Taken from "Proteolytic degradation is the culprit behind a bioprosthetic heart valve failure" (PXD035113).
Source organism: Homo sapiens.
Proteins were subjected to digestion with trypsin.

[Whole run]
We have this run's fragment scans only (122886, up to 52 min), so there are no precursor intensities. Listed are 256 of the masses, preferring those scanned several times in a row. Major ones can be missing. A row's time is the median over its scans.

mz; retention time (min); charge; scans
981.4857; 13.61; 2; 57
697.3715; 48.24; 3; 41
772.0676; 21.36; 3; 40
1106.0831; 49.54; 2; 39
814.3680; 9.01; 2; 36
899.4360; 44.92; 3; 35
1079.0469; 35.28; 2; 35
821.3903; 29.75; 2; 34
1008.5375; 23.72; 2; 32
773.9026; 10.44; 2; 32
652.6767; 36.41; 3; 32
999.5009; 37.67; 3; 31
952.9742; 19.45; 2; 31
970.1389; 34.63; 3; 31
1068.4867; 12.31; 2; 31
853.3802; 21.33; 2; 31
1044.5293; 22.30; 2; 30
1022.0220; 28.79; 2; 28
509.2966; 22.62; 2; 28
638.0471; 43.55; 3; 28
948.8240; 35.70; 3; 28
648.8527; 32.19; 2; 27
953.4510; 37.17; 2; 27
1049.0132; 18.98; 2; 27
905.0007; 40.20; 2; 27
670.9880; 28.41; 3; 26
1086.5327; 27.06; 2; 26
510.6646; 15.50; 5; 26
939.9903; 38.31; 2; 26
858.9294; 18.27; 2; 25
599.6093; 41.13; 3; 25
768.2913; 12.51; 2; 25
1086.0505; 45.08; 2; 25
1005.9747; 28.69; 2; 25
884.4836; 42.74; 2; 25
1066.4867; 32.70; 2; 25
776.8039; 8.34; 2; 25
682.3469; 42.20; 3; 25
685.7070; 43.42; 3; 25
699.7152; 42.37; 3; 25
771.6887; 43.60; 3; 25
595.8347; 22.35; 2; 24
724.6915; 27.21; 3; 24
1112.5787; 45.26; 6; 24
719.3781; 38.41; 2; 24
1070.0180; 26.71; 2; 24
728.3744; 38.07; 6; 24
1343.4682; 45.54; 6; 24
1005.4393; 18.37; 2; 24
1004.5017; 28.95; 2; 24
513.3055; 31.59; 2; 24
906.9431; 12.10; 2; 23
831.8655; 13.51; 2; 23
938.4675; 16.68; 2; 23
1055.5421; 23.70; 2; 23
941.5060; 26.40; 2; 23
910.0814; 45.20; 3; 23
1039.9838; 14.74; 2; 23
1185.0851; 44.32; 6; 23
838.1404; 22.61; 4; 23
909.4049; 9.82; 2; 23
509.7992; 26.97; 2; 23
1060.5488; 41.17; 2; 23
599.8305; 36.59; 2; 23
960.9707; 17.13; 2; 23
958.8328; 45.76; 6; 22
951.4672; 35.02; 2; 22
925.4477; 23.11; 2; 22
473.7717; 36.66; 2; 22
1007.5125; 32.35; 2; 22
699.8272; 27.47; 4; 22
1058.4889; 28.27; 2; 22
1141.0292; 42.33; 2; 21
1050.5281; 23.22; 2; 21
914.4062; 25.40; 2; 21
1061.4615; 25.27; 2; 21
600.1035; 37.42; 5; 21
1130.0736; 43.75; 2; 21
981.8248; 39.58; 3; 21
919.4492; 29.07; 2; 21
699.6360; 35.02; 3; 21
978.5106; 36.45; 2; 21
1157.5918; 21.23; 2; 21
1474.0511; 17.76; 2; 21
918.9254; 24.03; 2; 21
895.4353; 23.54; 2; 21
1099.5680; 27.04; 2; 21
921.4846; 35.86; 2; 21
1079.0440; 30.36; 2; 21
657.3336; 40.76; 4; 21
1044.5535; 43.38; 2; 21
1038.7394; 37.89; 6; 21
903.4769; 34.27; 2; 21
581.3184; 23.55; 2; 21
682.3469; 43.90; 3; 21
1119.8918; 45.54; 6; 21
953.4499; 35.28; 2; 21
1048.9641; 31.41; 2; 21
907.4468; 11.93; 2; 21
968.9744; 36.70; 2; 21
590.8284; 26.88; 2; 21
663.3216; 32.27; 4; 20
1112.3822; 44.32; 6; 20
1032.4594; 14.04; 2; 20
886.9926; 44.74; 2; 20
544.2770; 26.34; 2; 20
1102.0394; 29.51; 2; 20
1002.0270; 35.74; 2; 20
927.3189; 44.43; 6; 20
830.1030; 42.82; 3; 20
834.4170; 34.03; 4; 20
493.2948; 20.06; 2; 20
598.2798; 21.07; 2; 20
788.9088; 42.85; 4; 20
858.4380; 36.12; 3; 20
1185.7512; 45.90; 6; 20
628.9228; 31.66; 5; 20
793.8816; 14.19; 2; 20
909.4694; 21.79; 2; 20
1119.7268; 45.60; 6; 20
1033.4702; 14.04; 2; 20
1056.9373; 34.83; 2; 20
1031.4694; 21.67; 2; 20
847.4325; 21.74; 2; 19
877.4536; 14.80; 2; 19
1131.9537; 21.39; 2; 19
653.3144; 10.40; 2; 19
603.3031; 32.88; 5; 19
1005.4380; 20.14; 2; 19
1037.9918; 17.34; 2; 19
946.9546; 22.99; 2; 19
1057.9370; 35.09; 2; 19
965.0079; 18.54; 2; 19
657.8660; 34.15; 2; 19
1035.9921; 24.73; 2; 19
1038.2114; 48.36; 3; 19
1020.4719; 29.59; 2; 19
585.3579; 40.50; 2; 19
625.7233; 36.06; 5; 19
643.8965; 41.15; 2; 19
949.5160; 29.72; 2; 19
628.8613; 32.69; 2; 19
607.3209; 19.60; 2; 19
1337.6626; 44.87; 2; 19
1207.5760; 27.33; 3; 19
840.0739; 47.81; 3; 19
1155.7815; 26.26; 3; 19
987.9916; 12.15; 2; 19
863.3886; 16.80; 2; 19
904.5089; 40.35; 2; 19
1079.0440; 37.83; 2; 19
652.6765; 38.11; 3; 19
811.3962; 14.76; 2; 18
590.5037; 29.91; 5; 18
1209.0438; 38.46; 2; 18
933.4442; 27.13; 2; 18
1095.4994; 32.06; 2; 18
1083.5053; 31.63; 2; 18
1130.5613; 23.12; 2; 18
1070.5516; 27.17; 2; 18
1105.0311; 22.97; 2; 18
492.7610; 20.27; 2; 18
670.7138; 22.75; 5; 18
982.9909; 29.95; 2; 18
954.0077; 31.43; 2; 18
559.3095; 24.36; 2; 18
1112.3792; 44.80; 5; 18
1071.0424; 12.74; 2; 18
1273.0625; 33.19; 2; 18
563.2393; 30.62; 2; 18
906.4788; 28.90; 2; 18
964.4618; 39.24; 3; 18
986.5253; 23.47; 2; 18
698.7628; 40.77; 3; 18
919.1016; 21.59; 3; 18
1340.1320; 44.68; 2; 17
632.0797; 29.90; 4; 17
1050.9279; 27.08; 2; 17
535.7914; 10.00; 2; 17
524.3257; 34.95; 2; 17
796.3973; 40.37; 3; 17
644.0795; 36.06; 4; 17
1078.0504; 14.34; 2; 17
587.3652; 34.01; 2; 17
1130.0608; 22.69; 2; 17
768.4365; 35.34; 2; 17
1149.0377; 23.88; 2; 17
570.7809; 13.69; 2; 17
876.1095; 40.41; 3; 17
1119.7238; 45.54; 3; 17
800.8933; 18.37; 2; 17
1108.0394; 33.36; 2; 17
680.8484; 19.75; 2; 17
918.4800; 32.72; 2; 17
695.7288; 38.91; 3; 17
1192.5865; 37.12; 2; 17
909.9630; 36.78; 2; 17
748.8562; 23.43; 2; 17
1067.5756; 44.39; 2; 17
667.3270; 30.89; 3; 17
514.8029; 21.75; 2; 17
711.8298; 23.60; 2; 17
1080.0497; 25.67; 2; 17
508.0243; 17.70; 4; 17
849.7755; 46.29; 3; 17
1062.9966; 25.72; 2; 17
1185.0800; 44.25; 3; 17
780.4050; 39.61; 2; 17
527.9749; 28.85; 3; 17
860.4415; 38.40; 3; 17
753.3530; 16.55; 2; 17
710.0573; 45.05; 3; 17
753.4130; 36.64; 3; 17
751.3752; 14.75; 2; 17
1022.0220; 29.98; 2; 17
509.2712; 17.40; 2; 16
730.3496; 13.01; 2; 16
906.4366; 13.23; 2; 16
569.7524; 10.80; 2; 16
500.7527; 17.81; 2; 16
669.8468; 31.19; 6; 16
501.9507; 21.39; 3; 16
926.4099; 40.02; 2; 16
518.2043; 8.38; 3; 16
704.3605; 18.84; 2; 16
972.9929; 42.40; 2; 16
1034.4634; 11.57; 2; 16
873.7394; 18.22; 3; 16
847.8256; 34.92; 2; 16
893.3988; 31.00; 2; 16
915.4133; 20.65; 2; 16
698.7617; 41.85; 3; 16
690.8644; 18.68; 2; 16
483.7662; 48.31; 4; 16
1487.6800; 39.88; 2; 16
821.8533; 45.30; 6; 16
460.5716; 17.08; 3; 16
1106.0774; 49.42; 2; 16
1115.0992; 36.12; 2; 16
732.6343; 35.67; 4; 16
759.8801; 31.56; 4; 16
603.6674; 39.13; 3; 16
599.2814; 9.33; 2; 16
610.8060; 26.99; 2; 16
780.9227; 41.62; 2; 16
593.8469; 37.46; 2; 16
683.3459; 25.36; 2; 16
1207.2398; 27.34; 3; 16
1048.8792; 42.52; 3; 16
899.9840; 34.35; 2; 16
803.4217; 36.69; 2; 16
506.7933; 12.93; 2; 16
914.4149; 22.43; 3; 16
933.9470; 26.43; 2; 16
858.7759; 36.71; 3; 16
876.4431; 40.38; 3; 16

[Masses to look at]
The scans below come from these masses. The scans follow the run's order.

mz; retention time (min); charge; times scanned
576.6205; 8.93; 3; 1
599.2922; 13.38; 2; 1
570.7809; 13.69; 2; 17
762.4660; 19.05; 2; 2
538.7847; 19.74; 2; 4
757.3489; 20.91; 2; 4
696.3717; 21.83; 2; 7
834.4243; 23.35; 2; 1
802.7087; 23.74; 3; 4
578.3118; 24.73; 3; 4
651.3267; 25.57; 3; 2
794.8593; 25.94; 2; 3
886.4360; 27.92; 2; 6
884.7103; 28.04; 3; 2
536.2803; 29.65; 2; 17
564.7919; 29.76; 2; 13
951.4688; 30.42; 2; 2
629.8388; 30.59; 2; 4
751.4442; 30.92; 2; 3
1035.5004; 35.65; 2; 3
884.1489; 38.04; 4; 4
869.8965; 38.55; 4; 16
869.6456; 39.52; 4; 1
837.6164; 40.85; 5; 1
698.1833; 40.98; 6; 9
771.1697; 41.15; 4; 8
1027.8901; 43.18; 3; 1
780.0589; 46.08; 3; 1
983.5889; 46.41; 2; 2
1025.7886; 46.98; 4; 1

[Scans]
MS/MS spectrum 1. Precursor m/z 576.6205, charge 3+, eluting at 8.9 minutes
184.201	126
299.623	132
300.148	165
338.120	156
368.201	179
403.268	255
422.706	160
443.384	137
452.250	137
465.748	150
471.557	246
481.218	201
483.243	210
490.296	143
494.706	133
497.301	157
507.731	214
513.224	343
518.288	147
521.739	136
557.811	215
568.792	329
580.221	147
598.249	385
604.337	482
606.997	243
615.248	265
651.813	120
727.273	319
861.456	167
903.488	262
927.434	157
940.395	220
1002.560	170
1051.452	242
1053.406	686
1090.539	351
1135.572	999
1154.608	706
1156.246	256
Call: HGTC(+57.02)AAQVDALNSQKK
ID confidence: fairly high, 90%
Annotated peaks:
y5	604.337
b6	598.249
y8	903.488
y3	403.268
b9	940.395
y9	1002.560
b6-H2O	580.221
y4	490.296
y8++	452.250
b6++	299.623

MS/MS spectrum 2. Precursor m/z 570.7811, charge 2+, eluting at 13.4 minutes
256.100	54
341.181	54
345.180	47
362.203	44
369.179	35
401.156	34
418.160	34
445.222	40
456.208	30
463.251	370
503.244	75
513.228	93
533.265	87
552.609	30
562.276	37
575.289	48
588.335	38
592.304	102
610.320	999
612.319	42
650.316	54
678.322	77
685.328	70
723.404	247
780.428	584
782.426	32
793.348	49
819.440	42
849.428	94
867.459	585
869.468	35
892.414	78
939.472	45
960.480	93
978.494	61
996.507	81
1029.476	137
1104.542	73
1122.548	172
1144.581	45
Call: GSESGIFTNTK
ID confidence: high, 99%
Annotated peaks:
y5	610.320
y8	867.459
y7	780.428
y4	463.251
y6	723.404
y5-H2O	592.304
b6-H2O	513.228
y10-H2O++	533.265
y9	996.507
b7	678.322
y9-H2O	978.494
a7	650.316
y3-NH3	345.180
y3	362.203
p-NH3++	562.276
b5	418.160

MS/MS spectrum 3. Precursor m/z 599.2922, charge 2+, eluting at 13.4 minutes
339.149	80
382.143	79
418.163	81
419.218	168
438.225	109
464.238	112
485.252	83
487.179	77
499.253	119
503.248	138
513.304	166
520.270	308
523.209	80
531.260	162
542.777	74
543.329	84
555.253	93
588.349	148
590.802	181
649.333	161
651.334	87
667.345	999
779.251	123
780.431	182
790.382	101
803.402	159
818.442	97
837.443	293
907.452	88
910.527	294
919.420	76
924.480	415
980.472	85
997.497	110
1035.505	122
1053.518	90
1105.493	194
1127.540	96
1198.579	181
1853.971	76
Call: no reliable match

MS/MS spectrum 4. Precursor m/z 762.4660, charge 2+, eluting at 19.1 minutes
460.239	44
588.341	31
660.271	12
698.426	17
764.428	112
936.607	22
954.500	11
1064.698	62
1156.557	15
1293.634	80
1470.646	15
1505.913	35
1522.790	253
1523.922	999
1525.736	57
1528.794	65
Call: RLQVNLLVKPSEK
ID confidence: low, 60%
Annotated peaks:
p	1523.922
b9	1064.698
y4	460.239
y5	588.341
b8	936.607

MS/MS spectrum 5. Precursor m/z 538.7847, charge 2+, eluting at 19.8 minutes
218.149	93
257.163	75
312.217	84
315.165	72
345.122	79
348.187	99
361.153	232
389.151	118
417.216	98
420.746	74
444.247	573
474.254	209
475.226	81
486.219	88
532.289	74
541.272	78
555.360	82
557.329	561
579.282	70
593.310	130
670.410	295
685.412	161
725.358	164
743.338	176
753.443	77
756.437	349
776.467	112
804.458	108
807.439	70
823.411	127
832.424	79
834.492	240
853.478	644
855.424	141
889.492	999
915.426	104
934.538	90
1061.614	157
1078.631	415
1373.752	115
Call: ENYLLPEAK
ID confidence: high, 99%
Annotated peaks:
y4	444.247
y5	557.329
y6	670.410
y8++	474.254
b3-H2O	389.151
y2	218.149

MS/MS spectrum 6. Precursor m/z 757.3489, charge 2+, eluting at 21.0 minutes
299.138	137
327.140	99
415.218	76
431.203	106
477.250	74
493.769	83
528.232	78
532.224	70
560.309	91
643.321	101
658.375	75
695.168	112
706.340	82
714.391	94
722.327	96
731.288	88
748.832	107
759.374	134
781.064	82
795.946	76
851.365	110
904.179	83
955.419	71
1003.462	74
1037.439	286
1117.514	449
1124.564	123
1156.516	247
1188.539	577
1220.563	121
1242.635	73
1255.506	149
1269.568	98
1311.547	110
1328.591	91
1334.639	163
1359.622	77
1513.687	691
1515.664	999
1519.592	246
Call: GKQYWEYQFQH
ID confidence: high, 99%
Annotated peaks:
p	1513.687
y7	1037.439
y9-NH3	1311.547
y6	851.365
p-NH3++	748.832
y3	431.203
y5	722.327
y9	1328.591
b4	477.250
b7	955.419

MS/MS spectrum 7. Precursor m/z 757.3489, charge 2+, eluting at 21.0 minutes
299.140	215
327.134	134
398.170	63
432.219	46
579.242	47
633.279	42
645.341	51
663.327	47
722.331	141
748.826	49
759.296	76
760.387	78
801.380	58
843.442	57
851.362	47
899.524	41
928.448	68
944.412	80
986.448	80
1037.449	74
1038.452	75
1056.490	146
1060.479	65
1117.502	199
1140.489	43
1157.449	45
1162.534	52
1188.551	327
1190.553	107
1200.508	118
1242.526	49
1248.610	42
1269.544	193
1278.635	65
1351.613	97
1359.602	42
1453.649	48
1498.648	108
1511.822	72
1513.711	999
The same precursor as scan 6 and at about the same time. The peaks in common include scan 6's y5, y6 and y7.
Call: GKQYWEYQFQH
ID confidence: medium, 80%
Annotated peaks:
y5	722.331
y8	1200.508
y7 M+1	1038.452
y7	1037.449
p-NH3++	748.826
y6	851.362
b5	663.327

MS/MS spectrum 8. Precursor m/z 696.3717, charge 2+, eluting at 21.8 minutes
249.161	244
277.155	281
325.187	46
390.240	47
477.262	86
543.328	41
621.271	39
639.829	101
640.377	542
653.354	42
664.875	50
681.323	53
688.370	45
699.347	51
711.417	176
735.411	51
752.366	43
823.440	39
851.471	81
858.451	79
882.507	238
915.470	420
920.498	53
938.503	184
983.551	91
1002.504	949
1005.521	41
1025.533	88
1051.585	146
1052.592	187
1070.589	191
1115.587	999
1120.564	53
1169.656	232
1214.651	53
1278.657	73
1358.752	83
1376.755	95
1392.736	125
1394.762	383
Call: IYISGM(+15.99)APRPSLA
ID confidence: high, 99%
Annotated peaks:
y11	1115.587
y10	1002.504
y6	640.377
y9	915.470
b2	277.155
a2	249.161
y11-CH4SO M+1	1052.592
y10-CH4SO	938.503
y7	711.417
y11-CH4SO	1051.585
y12++	639.829
y9-CH4SO	851.471
y8	858.451
y12	1278.657
y12-CH4SO	1214.651
b6	681.323
b3	390.240
b7-CH4SO	688.370
b7	752.366
b9	1005.521
y5	543.328

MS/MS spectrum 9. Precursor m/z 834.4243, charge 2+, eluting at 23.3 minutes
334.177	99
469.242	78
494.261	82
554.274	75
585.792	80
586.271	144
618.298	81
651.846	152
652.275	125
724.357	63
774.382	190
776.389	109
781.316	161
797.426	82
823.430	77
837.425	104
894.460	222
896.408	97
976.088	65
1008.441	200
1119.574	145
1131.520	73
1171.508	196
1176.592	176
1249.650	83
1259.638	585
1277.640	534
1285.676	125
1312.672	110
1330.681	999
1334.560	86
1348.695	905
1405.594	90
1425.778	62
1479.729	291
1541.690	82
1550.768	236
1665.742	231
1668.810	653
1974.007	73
Call: AEATTLHVAPQGTAMAV
ID confidence: high, 99%
Annotated peaks:
b14-H2O	1330.681
b14	1348.695
b13-H2O	1259.638
b13	1277.640
b15	1479.729
b16	1550.768
b9	894.460
y8	774.382
b12	1176.592
b11	1119.574
a13	1249.650
b8	823.430
b7	724.357

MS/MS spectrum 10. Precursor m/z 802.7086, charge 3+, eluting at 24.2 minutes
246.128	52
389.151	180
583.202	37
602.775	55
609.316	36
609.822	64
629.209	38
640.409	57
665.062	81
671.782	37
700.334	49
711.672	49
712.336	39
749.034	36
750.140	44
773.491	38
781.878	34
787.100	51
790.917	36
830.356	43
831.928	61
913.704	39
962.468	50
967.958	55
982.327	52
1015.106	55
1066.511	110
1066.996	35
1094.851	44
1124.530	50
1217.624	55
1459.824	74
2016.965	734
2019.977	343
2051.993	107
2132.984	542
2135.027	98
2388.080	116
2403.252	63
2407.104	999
Call: C(+57.02)LDPC(+57.02)VVSEENMNKN(+0.98)NIQLK
ID confidence: very low, 15%
Lower-ranked matches: C(+57.02)LDPC(+57.02)VVSEENMNKNN(+0.98)IQLK, very low, 15%; C(+57.02)LDPC(+57.02)VVSEEN(+0.98)MNKNNIQLK, very low, 10%; C(+57.02)LDPC(+57.02)VVSEENMN(+0.98)KNNIQLK, very low, 10%
Positional isomers that this scan does not fully resolve.
Annotated peaks for the leading candidate:
y18	2132.984
b3	389.151
y10	1217.624
a2	246.128
y10++	609.316
y18++	1066.996
y13++	781.878

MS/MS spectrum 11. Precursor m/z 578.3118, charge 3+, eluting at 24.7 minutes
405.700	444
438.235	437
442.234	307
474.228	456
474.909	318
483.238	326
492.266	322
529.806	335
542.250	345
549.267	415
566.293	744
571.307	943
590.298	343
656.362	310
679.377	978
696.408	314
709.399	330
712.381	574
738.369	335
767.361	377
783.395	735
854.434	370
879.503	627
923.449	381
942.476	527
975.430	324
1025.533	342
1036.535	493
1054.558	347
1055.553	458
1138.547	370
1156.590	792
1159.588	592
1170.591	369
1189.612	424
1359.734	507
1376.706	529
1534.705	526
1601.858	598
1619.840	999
Call: LPDRETAASLLQAGYK
ID confidence: fairly high, 90%
Annotated peaks:
y15	1619.840
y6	679.377
y5	566.293
b7	783.395
b14++	712.381
b10-H2O	1036.535
b10 M+1	1055.553
y4	438.235
y5-NH3	549.267
b8	854.434
b10	1054.558

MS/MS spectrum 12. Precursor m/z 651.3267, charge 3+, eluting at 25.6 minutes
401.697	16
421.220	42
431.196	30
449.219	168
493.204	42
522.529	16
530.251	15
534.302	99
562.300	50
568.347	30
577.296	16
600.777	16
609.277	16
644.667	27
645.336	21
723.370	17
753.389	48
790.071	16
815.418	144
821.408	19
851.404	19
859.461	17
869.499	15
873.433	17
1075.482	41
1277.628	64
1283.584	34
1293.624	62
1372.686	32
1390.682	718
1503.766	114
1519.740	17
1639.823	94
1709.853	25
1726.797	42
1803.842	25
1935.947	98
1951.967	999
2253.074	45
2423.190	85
Call: ELS(-18.01)HLPSLYDYSAYRR
ID confidence: very low, 25%
Lower-ranked matches: E(-18.01)LSHLPSLYDYSAYRR, very low, 15%
Positional isomers that this scan does not fully resolve.
Annotated peaks for the leading candidate:
p	1951.967
y11	1390.682
b4	449.219
y6	815.418
y12	1503.766
a5	534.302
y10	1293.624
b5	562.300
a4	421.220
y11-H2O	1372.686
y14	1709.853
b8	859.461

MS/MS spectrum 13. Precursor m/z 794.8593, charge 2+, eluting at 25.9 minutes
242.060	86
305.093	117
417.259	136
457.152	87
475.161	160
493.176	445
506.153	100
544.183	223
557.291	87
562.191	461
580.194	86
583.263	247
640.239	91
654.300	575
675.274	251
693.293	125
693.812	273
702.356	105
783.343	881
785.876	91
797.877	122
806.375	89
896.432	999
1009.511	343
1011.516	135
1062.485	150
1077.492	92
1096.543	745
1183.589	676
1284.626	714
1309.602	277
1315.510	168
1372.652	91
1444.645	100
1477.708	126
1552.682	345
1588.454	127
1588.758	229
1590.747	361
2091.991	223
Call: (+57.02)-C(+57.02)STSSLLEAC(+57.02)TFR
ID confidence: medium, 75%
Annotated peaks:
y7	896.432
y6	783.343
y9	1096.543
y11	1284.626
y10	1183.589
y5	654.300
b5-H2O	562.191
b4	493.176
y8	1009.511
b6-H2O	675.274
y4	583.263
b4-H2O	475.161
b6	693.293
b2	305.093
b7	806.375
b5	580.194

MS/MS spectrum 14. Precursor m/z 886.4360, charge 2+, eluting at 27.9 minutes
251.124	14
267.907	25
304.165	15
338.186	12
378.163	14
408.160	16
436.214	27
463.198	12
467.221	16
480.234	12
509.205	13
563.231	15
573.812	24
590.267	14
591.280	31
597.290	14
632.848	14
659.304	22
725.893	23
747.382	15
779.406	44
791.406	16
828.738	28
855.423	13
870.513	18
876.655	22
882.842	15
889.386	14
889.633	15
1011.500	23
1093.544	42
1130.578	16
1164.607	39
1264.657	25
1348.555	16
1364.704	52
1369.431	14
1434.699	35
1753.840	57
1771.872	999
Call: FMETVAEK(+57.02)ALQEYR
ID confidence: low, 50%
Lower-ranked matches: FMETVAE(+57.02)KALQEYR, very low, 25%
Positional isomers that this scan does not fully resolve.
Annotated peaks for the leading candidate:
p	1771.872
y11	1364.704
y6	779.406
y8	1093.544
y9	1164.607
b12	1434.699
b3	408.160
y3	467.221
y12++	747.382
b5-H2O	590.267
a2	251.124
b4	509.205
y2	338.186

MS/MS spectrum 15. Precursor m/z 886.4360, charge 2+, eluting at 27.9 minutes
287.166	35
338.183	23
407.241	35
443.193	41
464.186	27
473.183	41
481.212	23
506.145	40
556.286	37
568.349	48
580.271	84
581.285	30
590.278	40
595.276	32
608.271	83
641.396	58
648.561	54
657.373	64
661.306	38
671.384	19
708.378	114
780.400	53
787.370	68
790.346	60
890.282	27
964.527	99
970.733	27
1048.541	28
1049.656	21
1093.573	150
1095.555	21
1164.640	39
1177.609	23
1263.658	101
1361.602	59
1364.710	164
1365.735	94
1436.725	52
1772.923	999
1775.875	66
Call: FMETVAEK(+57.02)ALQEYR
ID confidence: medium, 75%
Annotated peaks:
y11	1364.710
y8	1093.573
y5	708.378
y10	1263.658
y7	964.527
b5	608.271
b7-H2O	790.346
b6-H2O	661.306
y4	595.276
y2	338.183
b10	1177.609

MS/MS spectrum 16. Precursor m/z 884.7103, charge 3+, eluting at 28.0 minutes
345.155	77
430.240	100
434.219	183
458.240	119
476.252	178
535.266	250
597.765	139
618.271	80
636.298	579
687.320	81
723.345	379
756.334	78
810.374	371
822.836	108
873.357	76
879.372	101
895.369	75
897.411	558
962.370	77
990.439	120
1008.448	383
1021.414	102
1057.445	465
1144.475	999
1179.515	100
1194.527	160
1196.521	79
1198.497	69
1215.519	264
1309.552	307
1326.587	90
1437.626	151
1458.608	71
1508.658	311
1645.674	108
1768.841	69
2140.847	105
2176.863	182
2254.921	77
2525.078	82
Call: FGGTIC(+57.02)SGDIWDQASC(+57.02)SSSTTC(+57.02)VR
ID confidence: high, 99%
Annotated peaks:
y10	1144.475
y8	897.411
y9	1057.445
b10	1008.448
y6	723.345
y7	810.374
b14	1508.658
b12	1309.552
y11	1215.519
y4	535.266
y3	434.219
y19	2176.863
b5	476.252
b11	1194.527
b13	1437.626
b10-H2O	990.439
b5-H2O	458.240
y14++	822.836
y15++	879.372
b6-H2O	618.271
b4-H2O	345.155
b9	895.369
y13	1458.608
y11-NH3	1198.497

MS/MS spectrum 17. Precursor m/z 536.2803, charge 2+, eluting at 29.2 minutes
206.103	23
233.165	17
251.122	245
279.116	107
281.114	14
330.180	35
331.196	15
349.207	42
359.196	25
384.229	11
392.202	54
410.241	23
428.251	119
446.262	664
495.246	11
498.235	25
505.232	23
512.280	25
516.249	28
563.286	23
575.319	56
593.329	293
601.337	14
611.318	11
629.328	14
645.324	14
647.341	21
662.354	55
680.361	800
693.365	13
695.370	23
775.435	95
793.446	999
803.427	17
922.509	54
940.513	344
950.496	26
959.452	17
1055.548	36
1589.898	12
Call: MFLSFPTTK
ID confidence: high, 99%
Annotated peaks:
y7	793.446
y6	680.361
y4	446.262
y8	940.513
y5	593.329
a2	251.122
y4-H2O	428.251
b2	279.116
y7-H2O	775.435
y5-H2O	575.319
y6-H2O	662.354
b3	392.202
y8-H2O	922.509
y3	349.207
y3-H2O	331.196

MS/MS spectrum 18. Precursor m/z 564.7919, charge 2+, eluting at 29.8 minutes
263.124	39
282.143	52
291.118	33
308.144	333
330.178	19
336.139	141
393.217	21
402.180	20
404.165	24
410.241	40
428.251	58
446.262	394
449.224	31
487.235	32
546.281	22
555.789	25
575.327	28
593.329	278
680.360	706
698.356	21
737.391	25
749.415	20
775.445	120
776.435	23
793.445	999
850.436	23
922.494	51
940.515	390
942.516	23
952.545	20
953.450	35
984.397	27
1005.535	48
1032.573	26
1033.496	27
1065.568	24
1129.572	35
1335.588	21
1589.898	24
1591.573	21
Against scan 17, the neutral mass is about 57.02 Da heavier. Recurring here: scan 17's y4, y5, y6, y7 and y8. Moved by the same mass: that scan's b2 to 336.139, b3 to 449.224.
Call: (+57.02)-MFLSFPTTK
ID confidence: fairly high, 85%
Lower-ranked matches: M(+57.02)FLSFPTTK, very low, 5%
Positional isomers that this scan does not fully resolve.
Annotated peaks for the leading candidate:
y7	793.445
y6	680.360
y4	446.262
y8	940.515
a2	308.144
y5	593.329
b2	336.139
y7-H2O	775.445
y4-H2O	428.251
y8-H2O	922.494
b3	449.224
y5-H2O	575.327
p-H2O++	555.789

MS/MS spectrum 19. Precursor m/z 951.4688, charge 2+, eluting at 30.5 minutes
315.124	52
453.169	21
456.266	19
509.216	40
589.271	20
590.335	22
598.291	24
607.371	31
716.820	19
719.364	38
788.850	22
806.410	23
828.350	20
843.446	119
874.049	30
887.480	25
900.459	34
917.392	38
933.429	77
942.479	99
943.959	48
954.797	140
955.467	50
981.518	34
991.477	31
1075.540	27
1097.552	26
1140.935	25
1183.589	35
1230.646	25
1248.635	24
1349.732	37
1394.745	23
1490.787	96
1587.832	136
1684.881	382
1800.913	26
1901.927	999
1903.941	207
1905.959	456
Call: C(+57.02)GPPPPISN(+0.98)GDTTSFLLK
ID confidence: fairly high, 85%
Annotated peaks:
p	1901.927
y16	1684.881
y15	1587.832
p-H2O++	942.479
y14	1490.787
b5	509.216
b7	719.364
y11	1183.589
y9	981.518
y5	607.371

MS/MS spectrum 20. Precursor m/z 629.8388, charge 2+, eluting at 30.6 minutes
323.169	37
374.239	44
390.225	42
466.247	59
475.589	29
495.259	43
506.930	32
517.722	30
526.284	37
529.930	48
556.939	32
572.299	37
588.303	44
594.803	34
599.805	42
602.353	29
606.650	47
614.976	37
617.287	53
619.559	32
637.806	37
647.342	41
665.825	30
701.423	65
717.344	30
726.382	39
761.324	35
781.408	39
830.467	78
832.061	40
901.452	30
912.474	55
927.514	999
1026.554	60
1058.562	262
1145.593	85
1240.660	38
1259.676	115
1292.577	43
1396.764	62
Call: ISMPEVDLNLK
ID confidence: fairly high, 95%
Annotated peaks:
y8	927.514
y9	1058.562
y10	1145.593
y7	830.467
y6	701.423
y3	374.239
y5	602.353

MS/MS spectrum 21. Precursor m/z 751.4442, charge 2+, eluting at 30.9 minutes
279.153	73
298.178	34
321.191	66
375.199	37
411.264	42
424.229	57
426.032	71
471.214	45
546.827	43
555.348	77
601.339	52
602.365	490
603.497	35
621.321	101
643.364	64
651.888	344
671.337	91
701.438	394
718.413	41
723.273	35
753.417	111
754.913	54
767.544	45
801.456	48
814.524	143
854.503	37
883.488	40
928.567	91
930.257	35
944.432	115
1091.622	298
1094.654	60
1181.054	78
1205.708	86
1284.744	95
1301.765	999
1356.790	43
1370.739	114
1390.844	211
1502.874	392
Call: LSPIYNLVPVKMK
ID confidence: high, 99%
Annotated peaks:
y11	1301.765
y5	602.365
y6	701.438
y9	1091.622
y7	814.524
y11-NH3	1284.744
b6-NH3	671.337
y8	928.567
PIYNL internal	601.339
b7	801.456
b4	411.264
b8-NH3	883.488
b3	298.178

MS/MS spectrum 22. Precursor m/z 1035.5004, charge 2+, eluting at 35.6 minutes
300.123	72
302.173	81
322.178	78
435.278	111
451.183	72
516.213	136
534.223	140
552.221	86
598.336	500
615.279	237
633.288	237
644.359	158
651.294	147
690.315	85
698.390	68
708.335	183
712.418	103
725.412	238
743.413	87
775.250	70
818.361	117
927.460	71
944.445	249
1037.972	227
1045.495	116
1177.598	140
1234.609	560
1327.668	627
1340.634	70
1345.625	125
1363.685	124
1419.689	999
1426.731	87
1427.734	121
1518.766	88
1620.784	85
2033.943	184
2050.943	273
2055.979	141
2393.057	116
Call: SFESTVGQGSDTYIYIFR
ID confidence: fairly high, 90%
Annotated peaks:
y12	1419.689
y10	1234.609
y4	598.336
b6-H2O	633.288
b6	651.294
y9	1177.598
b5-H2O	534.223
y11-NH3	1345.625
b8-H2O	818.361
y3	435.278
y13	1518.766
b5	552.221
b7-H2O	690.315
b4	451.183

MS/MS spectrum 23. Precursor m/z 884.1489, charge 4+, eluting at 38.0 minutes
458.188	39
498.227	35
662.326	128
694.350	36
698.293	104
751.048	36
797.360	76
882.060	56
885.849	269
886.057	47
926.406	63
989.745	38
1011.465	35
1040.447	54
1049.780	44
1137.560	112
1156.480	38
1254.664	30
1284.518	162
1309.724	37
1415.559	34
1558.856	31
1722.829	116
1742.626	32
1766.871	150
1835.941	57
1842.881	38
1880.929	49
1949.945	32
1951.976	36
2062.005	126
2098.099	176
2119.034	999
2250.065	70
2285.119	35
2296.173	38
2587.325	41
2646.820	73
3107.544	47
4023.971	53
Call: SHC(+57.02)IAEVENDEMPADLPSLAADFVESK(+57.02)DVC(+57.02)K
ID confidence: very low, 15%
Lower-ranked matches: SHC(+57.02)IAEVENDEMPADLPSLAADFVE(+57.02)SKDVC(+57.02)K, very low, 5%; SHC(+57.02)IAEVENDEMPADLPSLAADFVESKD(+57.02)VC(+57.02)K, very low, 5%; SHC(+57.02)IAEVENDEMPADLPSLAAD(+57.02)FVESKDVC(+57.02)K, very low, 5%
Positional isomers that this scan does not fully resolve.
Annotated peaks for the leading candidate:
y19	2119.034
b11	1284.518
y15	1722.829
b6	698.293
b7	797.360
y20	2250.065
b8	926.406
y16	1835.941
b9	1040.447
VEND internal	458.188
b12	1415.559

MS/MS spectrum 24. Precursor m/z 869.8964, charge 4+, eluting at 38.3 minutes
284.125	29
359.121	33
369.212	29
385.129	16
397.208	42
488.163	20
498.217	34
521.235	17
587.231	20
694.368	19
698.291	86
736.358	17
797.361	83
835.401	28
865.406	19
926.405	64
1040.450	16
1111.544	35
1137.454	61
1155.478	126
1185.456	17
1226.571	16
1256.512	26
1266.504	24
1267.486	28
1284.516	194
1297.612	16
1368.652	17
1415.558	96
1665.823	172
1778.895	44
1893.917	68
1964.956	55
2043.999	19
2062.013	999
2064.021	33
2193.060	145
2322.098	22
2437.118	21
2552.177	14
Call: SHC(+57.02)IAEVENDEMPADLPSLAADFVESKDVC(+57.02)K
ID confidence: high, 98%
Annotated peaks:
y19	2062.013
b11	1284.516
y15	1665.823
y20	2193.060
b10	1155.478
b12	1415.558
b6	698.291
b7	797.361
y17	1893.917
b8	926.405
b10-H2O	1137.454
y18	1964.956
y16	1778.895
PADL internal	397.208
y9	1111.544
b4	498.217
END internal	359.121
PAD internal	284.125
PSLA internal	369.212
b11-NH3	1267.486
b11-H2O	1266.504
y21	2322.098
y22	2437.118
ENDE internal	488.163
y7	865.406
y19-H2O	2043.999
y4	521.235
y12	1368.652
y6	736.358
b9	1040.450
y11	1297.612
b3	385.129
y10	1226.571

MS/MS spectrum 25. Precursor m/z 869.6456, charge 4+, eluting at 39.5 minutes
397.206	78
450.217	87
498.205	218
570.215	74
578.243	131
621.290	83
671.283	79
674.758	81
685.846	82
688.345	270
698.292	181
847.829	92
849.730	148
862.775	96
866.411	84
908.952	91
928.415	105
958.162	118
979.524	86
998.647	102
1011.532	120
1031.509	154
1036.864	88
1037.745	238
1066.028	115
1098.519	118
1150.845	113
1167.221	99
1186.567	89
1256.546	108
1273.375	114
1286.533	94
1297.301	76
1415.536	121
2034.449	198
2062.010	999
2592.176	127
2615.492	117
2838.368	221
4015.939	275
Call: SHC(+57.02)IAEVEN(-17.03)DEM(+15.99)PADLPSLAADFVESKDVC(+57.02)K
ID confidence: very low, 35%
Annotated peaks:
y19	2062.010
b6	698.292
y19++	1031.509
b23++	1256.546
PADL internal	397.206

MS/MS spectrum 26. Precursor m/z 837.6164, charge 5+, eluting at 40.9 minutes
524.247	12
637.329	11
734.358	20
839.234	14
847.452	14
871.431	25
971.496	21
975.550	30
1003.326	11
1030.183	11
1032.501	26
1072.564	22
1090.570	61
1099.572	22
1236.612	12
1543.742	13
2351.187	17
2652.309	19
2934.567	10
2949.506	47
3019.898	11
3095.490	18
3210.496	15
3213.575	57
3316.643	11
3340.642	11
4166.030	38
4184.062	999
Call: RNPQTHLKDPDMVWDFWSLRPESLHQVSFLFSDR
ID confidence: fairly high, 90%
Annotated peaks:
p	4184.062
b9	1090.570
b8	975.550
y7	871.431
b9-H2O	1072.564
b6	734.358
y21	2652.309
y19	2351.187
b7	847.452
b25++	1543.742
y4	524.247
y5	637.329

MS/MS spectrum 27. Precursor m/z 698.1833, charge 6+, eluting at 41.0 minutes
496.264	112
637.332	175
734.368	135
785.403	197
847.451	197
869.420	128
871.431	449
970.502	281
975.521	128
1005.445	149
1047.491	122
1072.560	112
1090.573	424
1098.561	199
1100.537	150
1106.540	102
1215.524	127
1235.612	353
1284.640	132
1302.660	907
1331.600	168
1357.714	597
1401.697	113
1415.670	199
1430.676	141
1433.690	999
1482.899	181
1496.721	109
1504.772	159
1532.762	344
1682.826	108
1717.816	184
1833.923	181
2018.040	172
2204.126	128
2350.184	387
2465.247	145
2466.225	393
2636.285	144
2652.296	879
Same neutral mass as scan 26, in a different charge state and at about the same time. Recurring here: that scan's b6, b7, b9, y5, y7 and y21.
Call: RNPQTHLKDPDMVWDFWSLRPESLHQVSFLFSDR
ID confidence: fairly high, 90%
Annotated peaks:
b12	1433.690
b11	1302.660
y21	2652.296
y7	871.431
b9	1090.573
y20	2466.225
y10	1235.612
b13	1532.762
y8	970.502
b12-H2O	1415.670
y9	1098.561
b7	847.451
y5	637.332
y17	2018.040
a13	1504.772
b6	734.368
b11-H2O	1284.640
y18	2204.126
b4	496.264
b9-H2O	1072.560

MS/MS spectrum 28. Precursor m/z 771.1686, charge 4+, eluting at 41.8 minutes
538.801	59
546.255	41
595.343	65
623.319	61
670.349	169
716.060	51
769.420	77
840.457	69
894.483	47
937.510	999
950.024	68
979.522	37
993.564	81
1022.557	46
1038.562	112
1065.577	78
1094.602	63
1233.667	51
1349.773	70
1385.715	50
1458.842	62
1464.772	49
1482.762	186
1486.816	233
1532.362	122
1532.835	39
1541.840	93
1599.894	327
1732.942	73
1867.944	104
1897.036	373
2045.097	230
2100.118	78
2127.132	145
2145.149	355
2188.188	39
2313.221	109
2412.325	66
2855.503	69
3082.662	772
Call: LLSH(+57.02)C(+57.02)LLVTLAAHLPAEFTPAVHASLDK
ID confidence: low, 50%
Lower-ranked matches: (+57.02)-LLSHC(+57.02)LLVTLAAHLPAEFTPAVHASLDK, very low, 20%
Positional isomers that this scan does not fully resolve.
Annotated peaks for the leading candidate:
y9	937.510
b17	1897.036
b19	2145.149
b14	1599.894
b13	1486.816
y14	1482.762
y6	670.349
b19-H2O	2127.132
y10	1038.562
b21	2313.221
b8	993.564
y7	769.420
b12	1349.773
y8	840.457
y26	2855.503
b22	2412.325
b10-H2O++	595.343
b9	1094.602
b9-H2O++	538.801
y13	1385.715
y14-H2O	1464.772
b7	894.483
b18++	1022.557
PAEFT internal	546.255
y21	2188.188

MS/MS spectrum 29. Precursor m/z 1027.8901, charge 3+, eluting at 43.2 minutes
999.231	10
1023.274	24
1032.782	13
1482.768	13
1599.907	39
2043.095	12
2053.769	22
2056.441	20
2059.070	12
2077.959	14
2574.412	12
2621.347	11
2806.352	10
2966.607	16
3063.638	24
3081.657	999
Call: LLSH(+57.02)C(+57.02)LLVTLAAHLPAEFTPAVHASLDK
ID confidence: very low, 15%
Lower-ranked matches: LLSHC(+57.02)LLVTLAAH(+57.02)LPAEFTPAVHASLDK, very low, 10%; (+57.02)-LLSHC(+57.02)LLVTLAAHLPAEFTPAVHASLDK, very low, 10%
Positional isomers that this scan does not fully resolve.
Annotated peaks for the leading candidate:
p	3081.657
b14	1599.907
y14	1482.768
y24	2574.412

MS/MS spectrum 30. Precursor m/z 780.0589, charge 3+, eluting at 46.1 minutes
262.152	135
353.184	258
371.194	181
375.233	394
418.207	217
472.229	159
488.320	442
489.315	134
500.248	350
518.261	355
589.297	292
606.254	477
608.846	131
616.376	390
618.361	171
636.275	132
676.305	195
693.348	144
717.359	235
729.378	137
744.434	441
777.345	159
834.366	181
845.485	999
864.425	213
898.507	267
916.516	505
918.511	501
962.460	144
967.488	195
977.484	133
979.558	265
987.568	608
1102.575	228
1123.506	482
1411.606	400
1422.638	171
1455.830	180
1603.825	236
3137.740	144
Call: EVAAFAQFGSDLDAATQQLLSR
ID confidence: high, 99%
Annotated peaks:
y7	845.485
y9	987.568
y8	916.516
b11	1123.506
y4	488.320
y6	744.434
y3	375.233
y5	616.376
b5	518.261
b5-H2O	500.248
b6	589.297
y8-H2O	898.507
b4-H2O	353.184
y15-H2O	1603.825
b7	717.359
y10	1102.575
AFAQ internal	418.207
b8	864.425
b4	371.194
b14	1422.638
y14-NH3++	729.378
y2	262.152

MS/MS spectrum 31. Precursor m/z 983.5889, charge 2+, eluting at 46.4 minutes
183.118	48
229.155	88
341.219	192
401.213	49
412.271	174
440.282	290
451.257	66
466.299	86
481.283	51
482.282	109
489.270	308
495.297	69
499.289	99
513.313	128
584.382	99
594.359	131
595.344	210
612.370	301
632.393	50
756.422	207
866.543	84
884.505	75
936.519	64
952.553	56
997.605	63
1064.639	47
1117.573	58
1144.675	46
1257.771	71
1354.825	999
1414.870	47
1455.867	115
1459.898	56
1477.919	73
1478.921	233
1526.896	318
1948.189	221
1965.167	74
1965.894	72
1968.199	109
Call: LNLVATPLFLKPGIPYPI
ID confidence: high, 99%
Annotated peaks:
y12	1354.825
y14	1526.896
y4	489.270
b6	612.370
b4	440.282
b6-NH3	595.344
y7	756.422
b3	341.219
b6-H2O	594.359
y13	1455.867
y2	229.155
b14	1477.919
y11	1257.771
y9	997.605
b9-NH3	952.553
b14-H2O	1459.898
b10-H2O	1064.639
y10	1144.675

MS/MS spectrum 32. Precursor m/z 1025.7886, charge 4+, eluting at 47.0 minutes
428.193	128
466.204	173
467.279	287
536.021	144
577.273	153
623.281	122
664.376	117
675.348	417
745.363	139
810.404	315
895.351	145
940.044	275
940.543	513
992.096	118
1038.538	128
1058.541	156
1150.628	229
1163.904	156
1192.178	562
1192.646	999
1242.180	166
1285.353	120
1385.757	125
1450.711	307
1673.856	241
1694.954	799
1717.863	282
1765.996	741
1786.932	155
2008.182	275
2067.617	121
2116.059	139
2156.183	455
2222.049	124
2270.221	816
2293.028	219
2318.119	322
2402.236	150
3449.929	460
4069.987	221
Call: TFSEWLESVKENPAVIDFELAPIVDLVRNIPC(+57.02)AVTK
ID confidence: fairly high, 90%
Annotated peaks:
y20	2270.221
y15	1694.954
y16	1765.996
y21++	1192.178
y17++ M+1	940.543
y31	3449.929
y6	675.348
b20-NH3	2318.119
b12	1450.711
b15	1717.863
y17++	940.044
y31+++	1150.628
PC(+57.02)AV internal	428.193
y12	1385.757
b19	2222.049

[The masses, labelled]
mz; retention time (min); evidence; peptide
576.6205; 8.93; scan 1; HGTC(+57.02)AAQVDALNSQKK
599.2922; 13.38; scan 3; unknown
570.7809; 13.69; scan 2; GSESGIFTNTK
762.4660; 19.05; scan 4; RLQVNLLVKPSEK (uncertain)
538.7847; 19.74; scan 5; ENYLLPEAK
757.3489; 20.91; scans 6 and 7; GKQYWEYQFQH
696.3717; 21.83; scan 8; IYISGM(+15.99)APRPSLA
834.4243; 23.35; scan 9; AEATTLHVAPQGTAMAV
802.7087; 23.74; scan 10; C(+57.02)LDPC(+57.02)VVSEENMNKN(+0.98)NIQLK (only a guess)
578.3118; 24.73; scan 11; LPDRETAASLLQAGYK
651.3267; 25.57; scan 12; ELS(-18.01)HLPSLYDYSAYRR (only a guess)
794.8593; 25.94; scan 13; (+57.02)-C(+57.02)STSSLLEAC(+57.02)TFR (uncertain)
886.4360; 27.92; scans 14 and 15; FMETVAEK(+57.02)ALQEYR (uncertain)
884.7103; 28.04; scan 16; FGGTIC(+57.02)SGDIWDQASC(+57.02)SSSTTC(+57.02)VR
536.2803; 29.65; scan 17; MFLSFPTTK
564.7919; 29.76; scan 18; (+57.02)-MFLSFPTTK (site uncertain)
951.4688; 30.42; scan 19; C(+57.02)GPPPPISN(+0.98)GDTTSFLLK
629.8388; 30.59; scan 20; ISMPEVDLNLK
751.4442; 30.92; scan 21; LSPIYNLVPVKMK
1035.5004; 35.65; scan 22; SFESTVGQGSDTYIYIFR
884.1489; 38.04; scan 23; SHC(+57.02)IAEVENDEMPADLPSLAADFVESK(+57.02)DVC(+57.02)K (only a guess)
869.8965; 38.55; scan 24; SHC(+57.02)IAEVENDEMPADLPSLAADFVESKDVC(+57.02)K
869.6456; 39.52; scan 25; SHC(+57.02)IAEVEN(-17.03)DEM(+15.99)PADLPSLAADFVESKDVC(+57.02)K (only a guess)
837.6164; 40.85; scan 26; RNPQTHLKDPDMVWDFWSLRPESLHQVSFLFSDR
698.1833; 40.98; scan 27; RNPQTHLKDPDMVWDFWSLRPESLHQVSFLFSDR
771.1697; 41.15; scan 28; LLSH(+57.02)C(+57.02)LLVTLAAHLPAEFTPAVHASLDK (only a guess)
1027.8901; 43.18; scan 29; LLSH(+57.02)C(+57.02)LLVTLAAHLPAEFTPAVHASLDK (only a guess)
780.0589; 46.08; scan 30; EVAAFAQFGSDLDAATQQLLSR
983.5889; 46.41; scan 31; LNLVATPLFLKPGIPYPI
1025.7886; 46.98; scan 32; TFSEWLESVKENPAVIDFELAPIVDLVRNIPC(+57.02)AVTK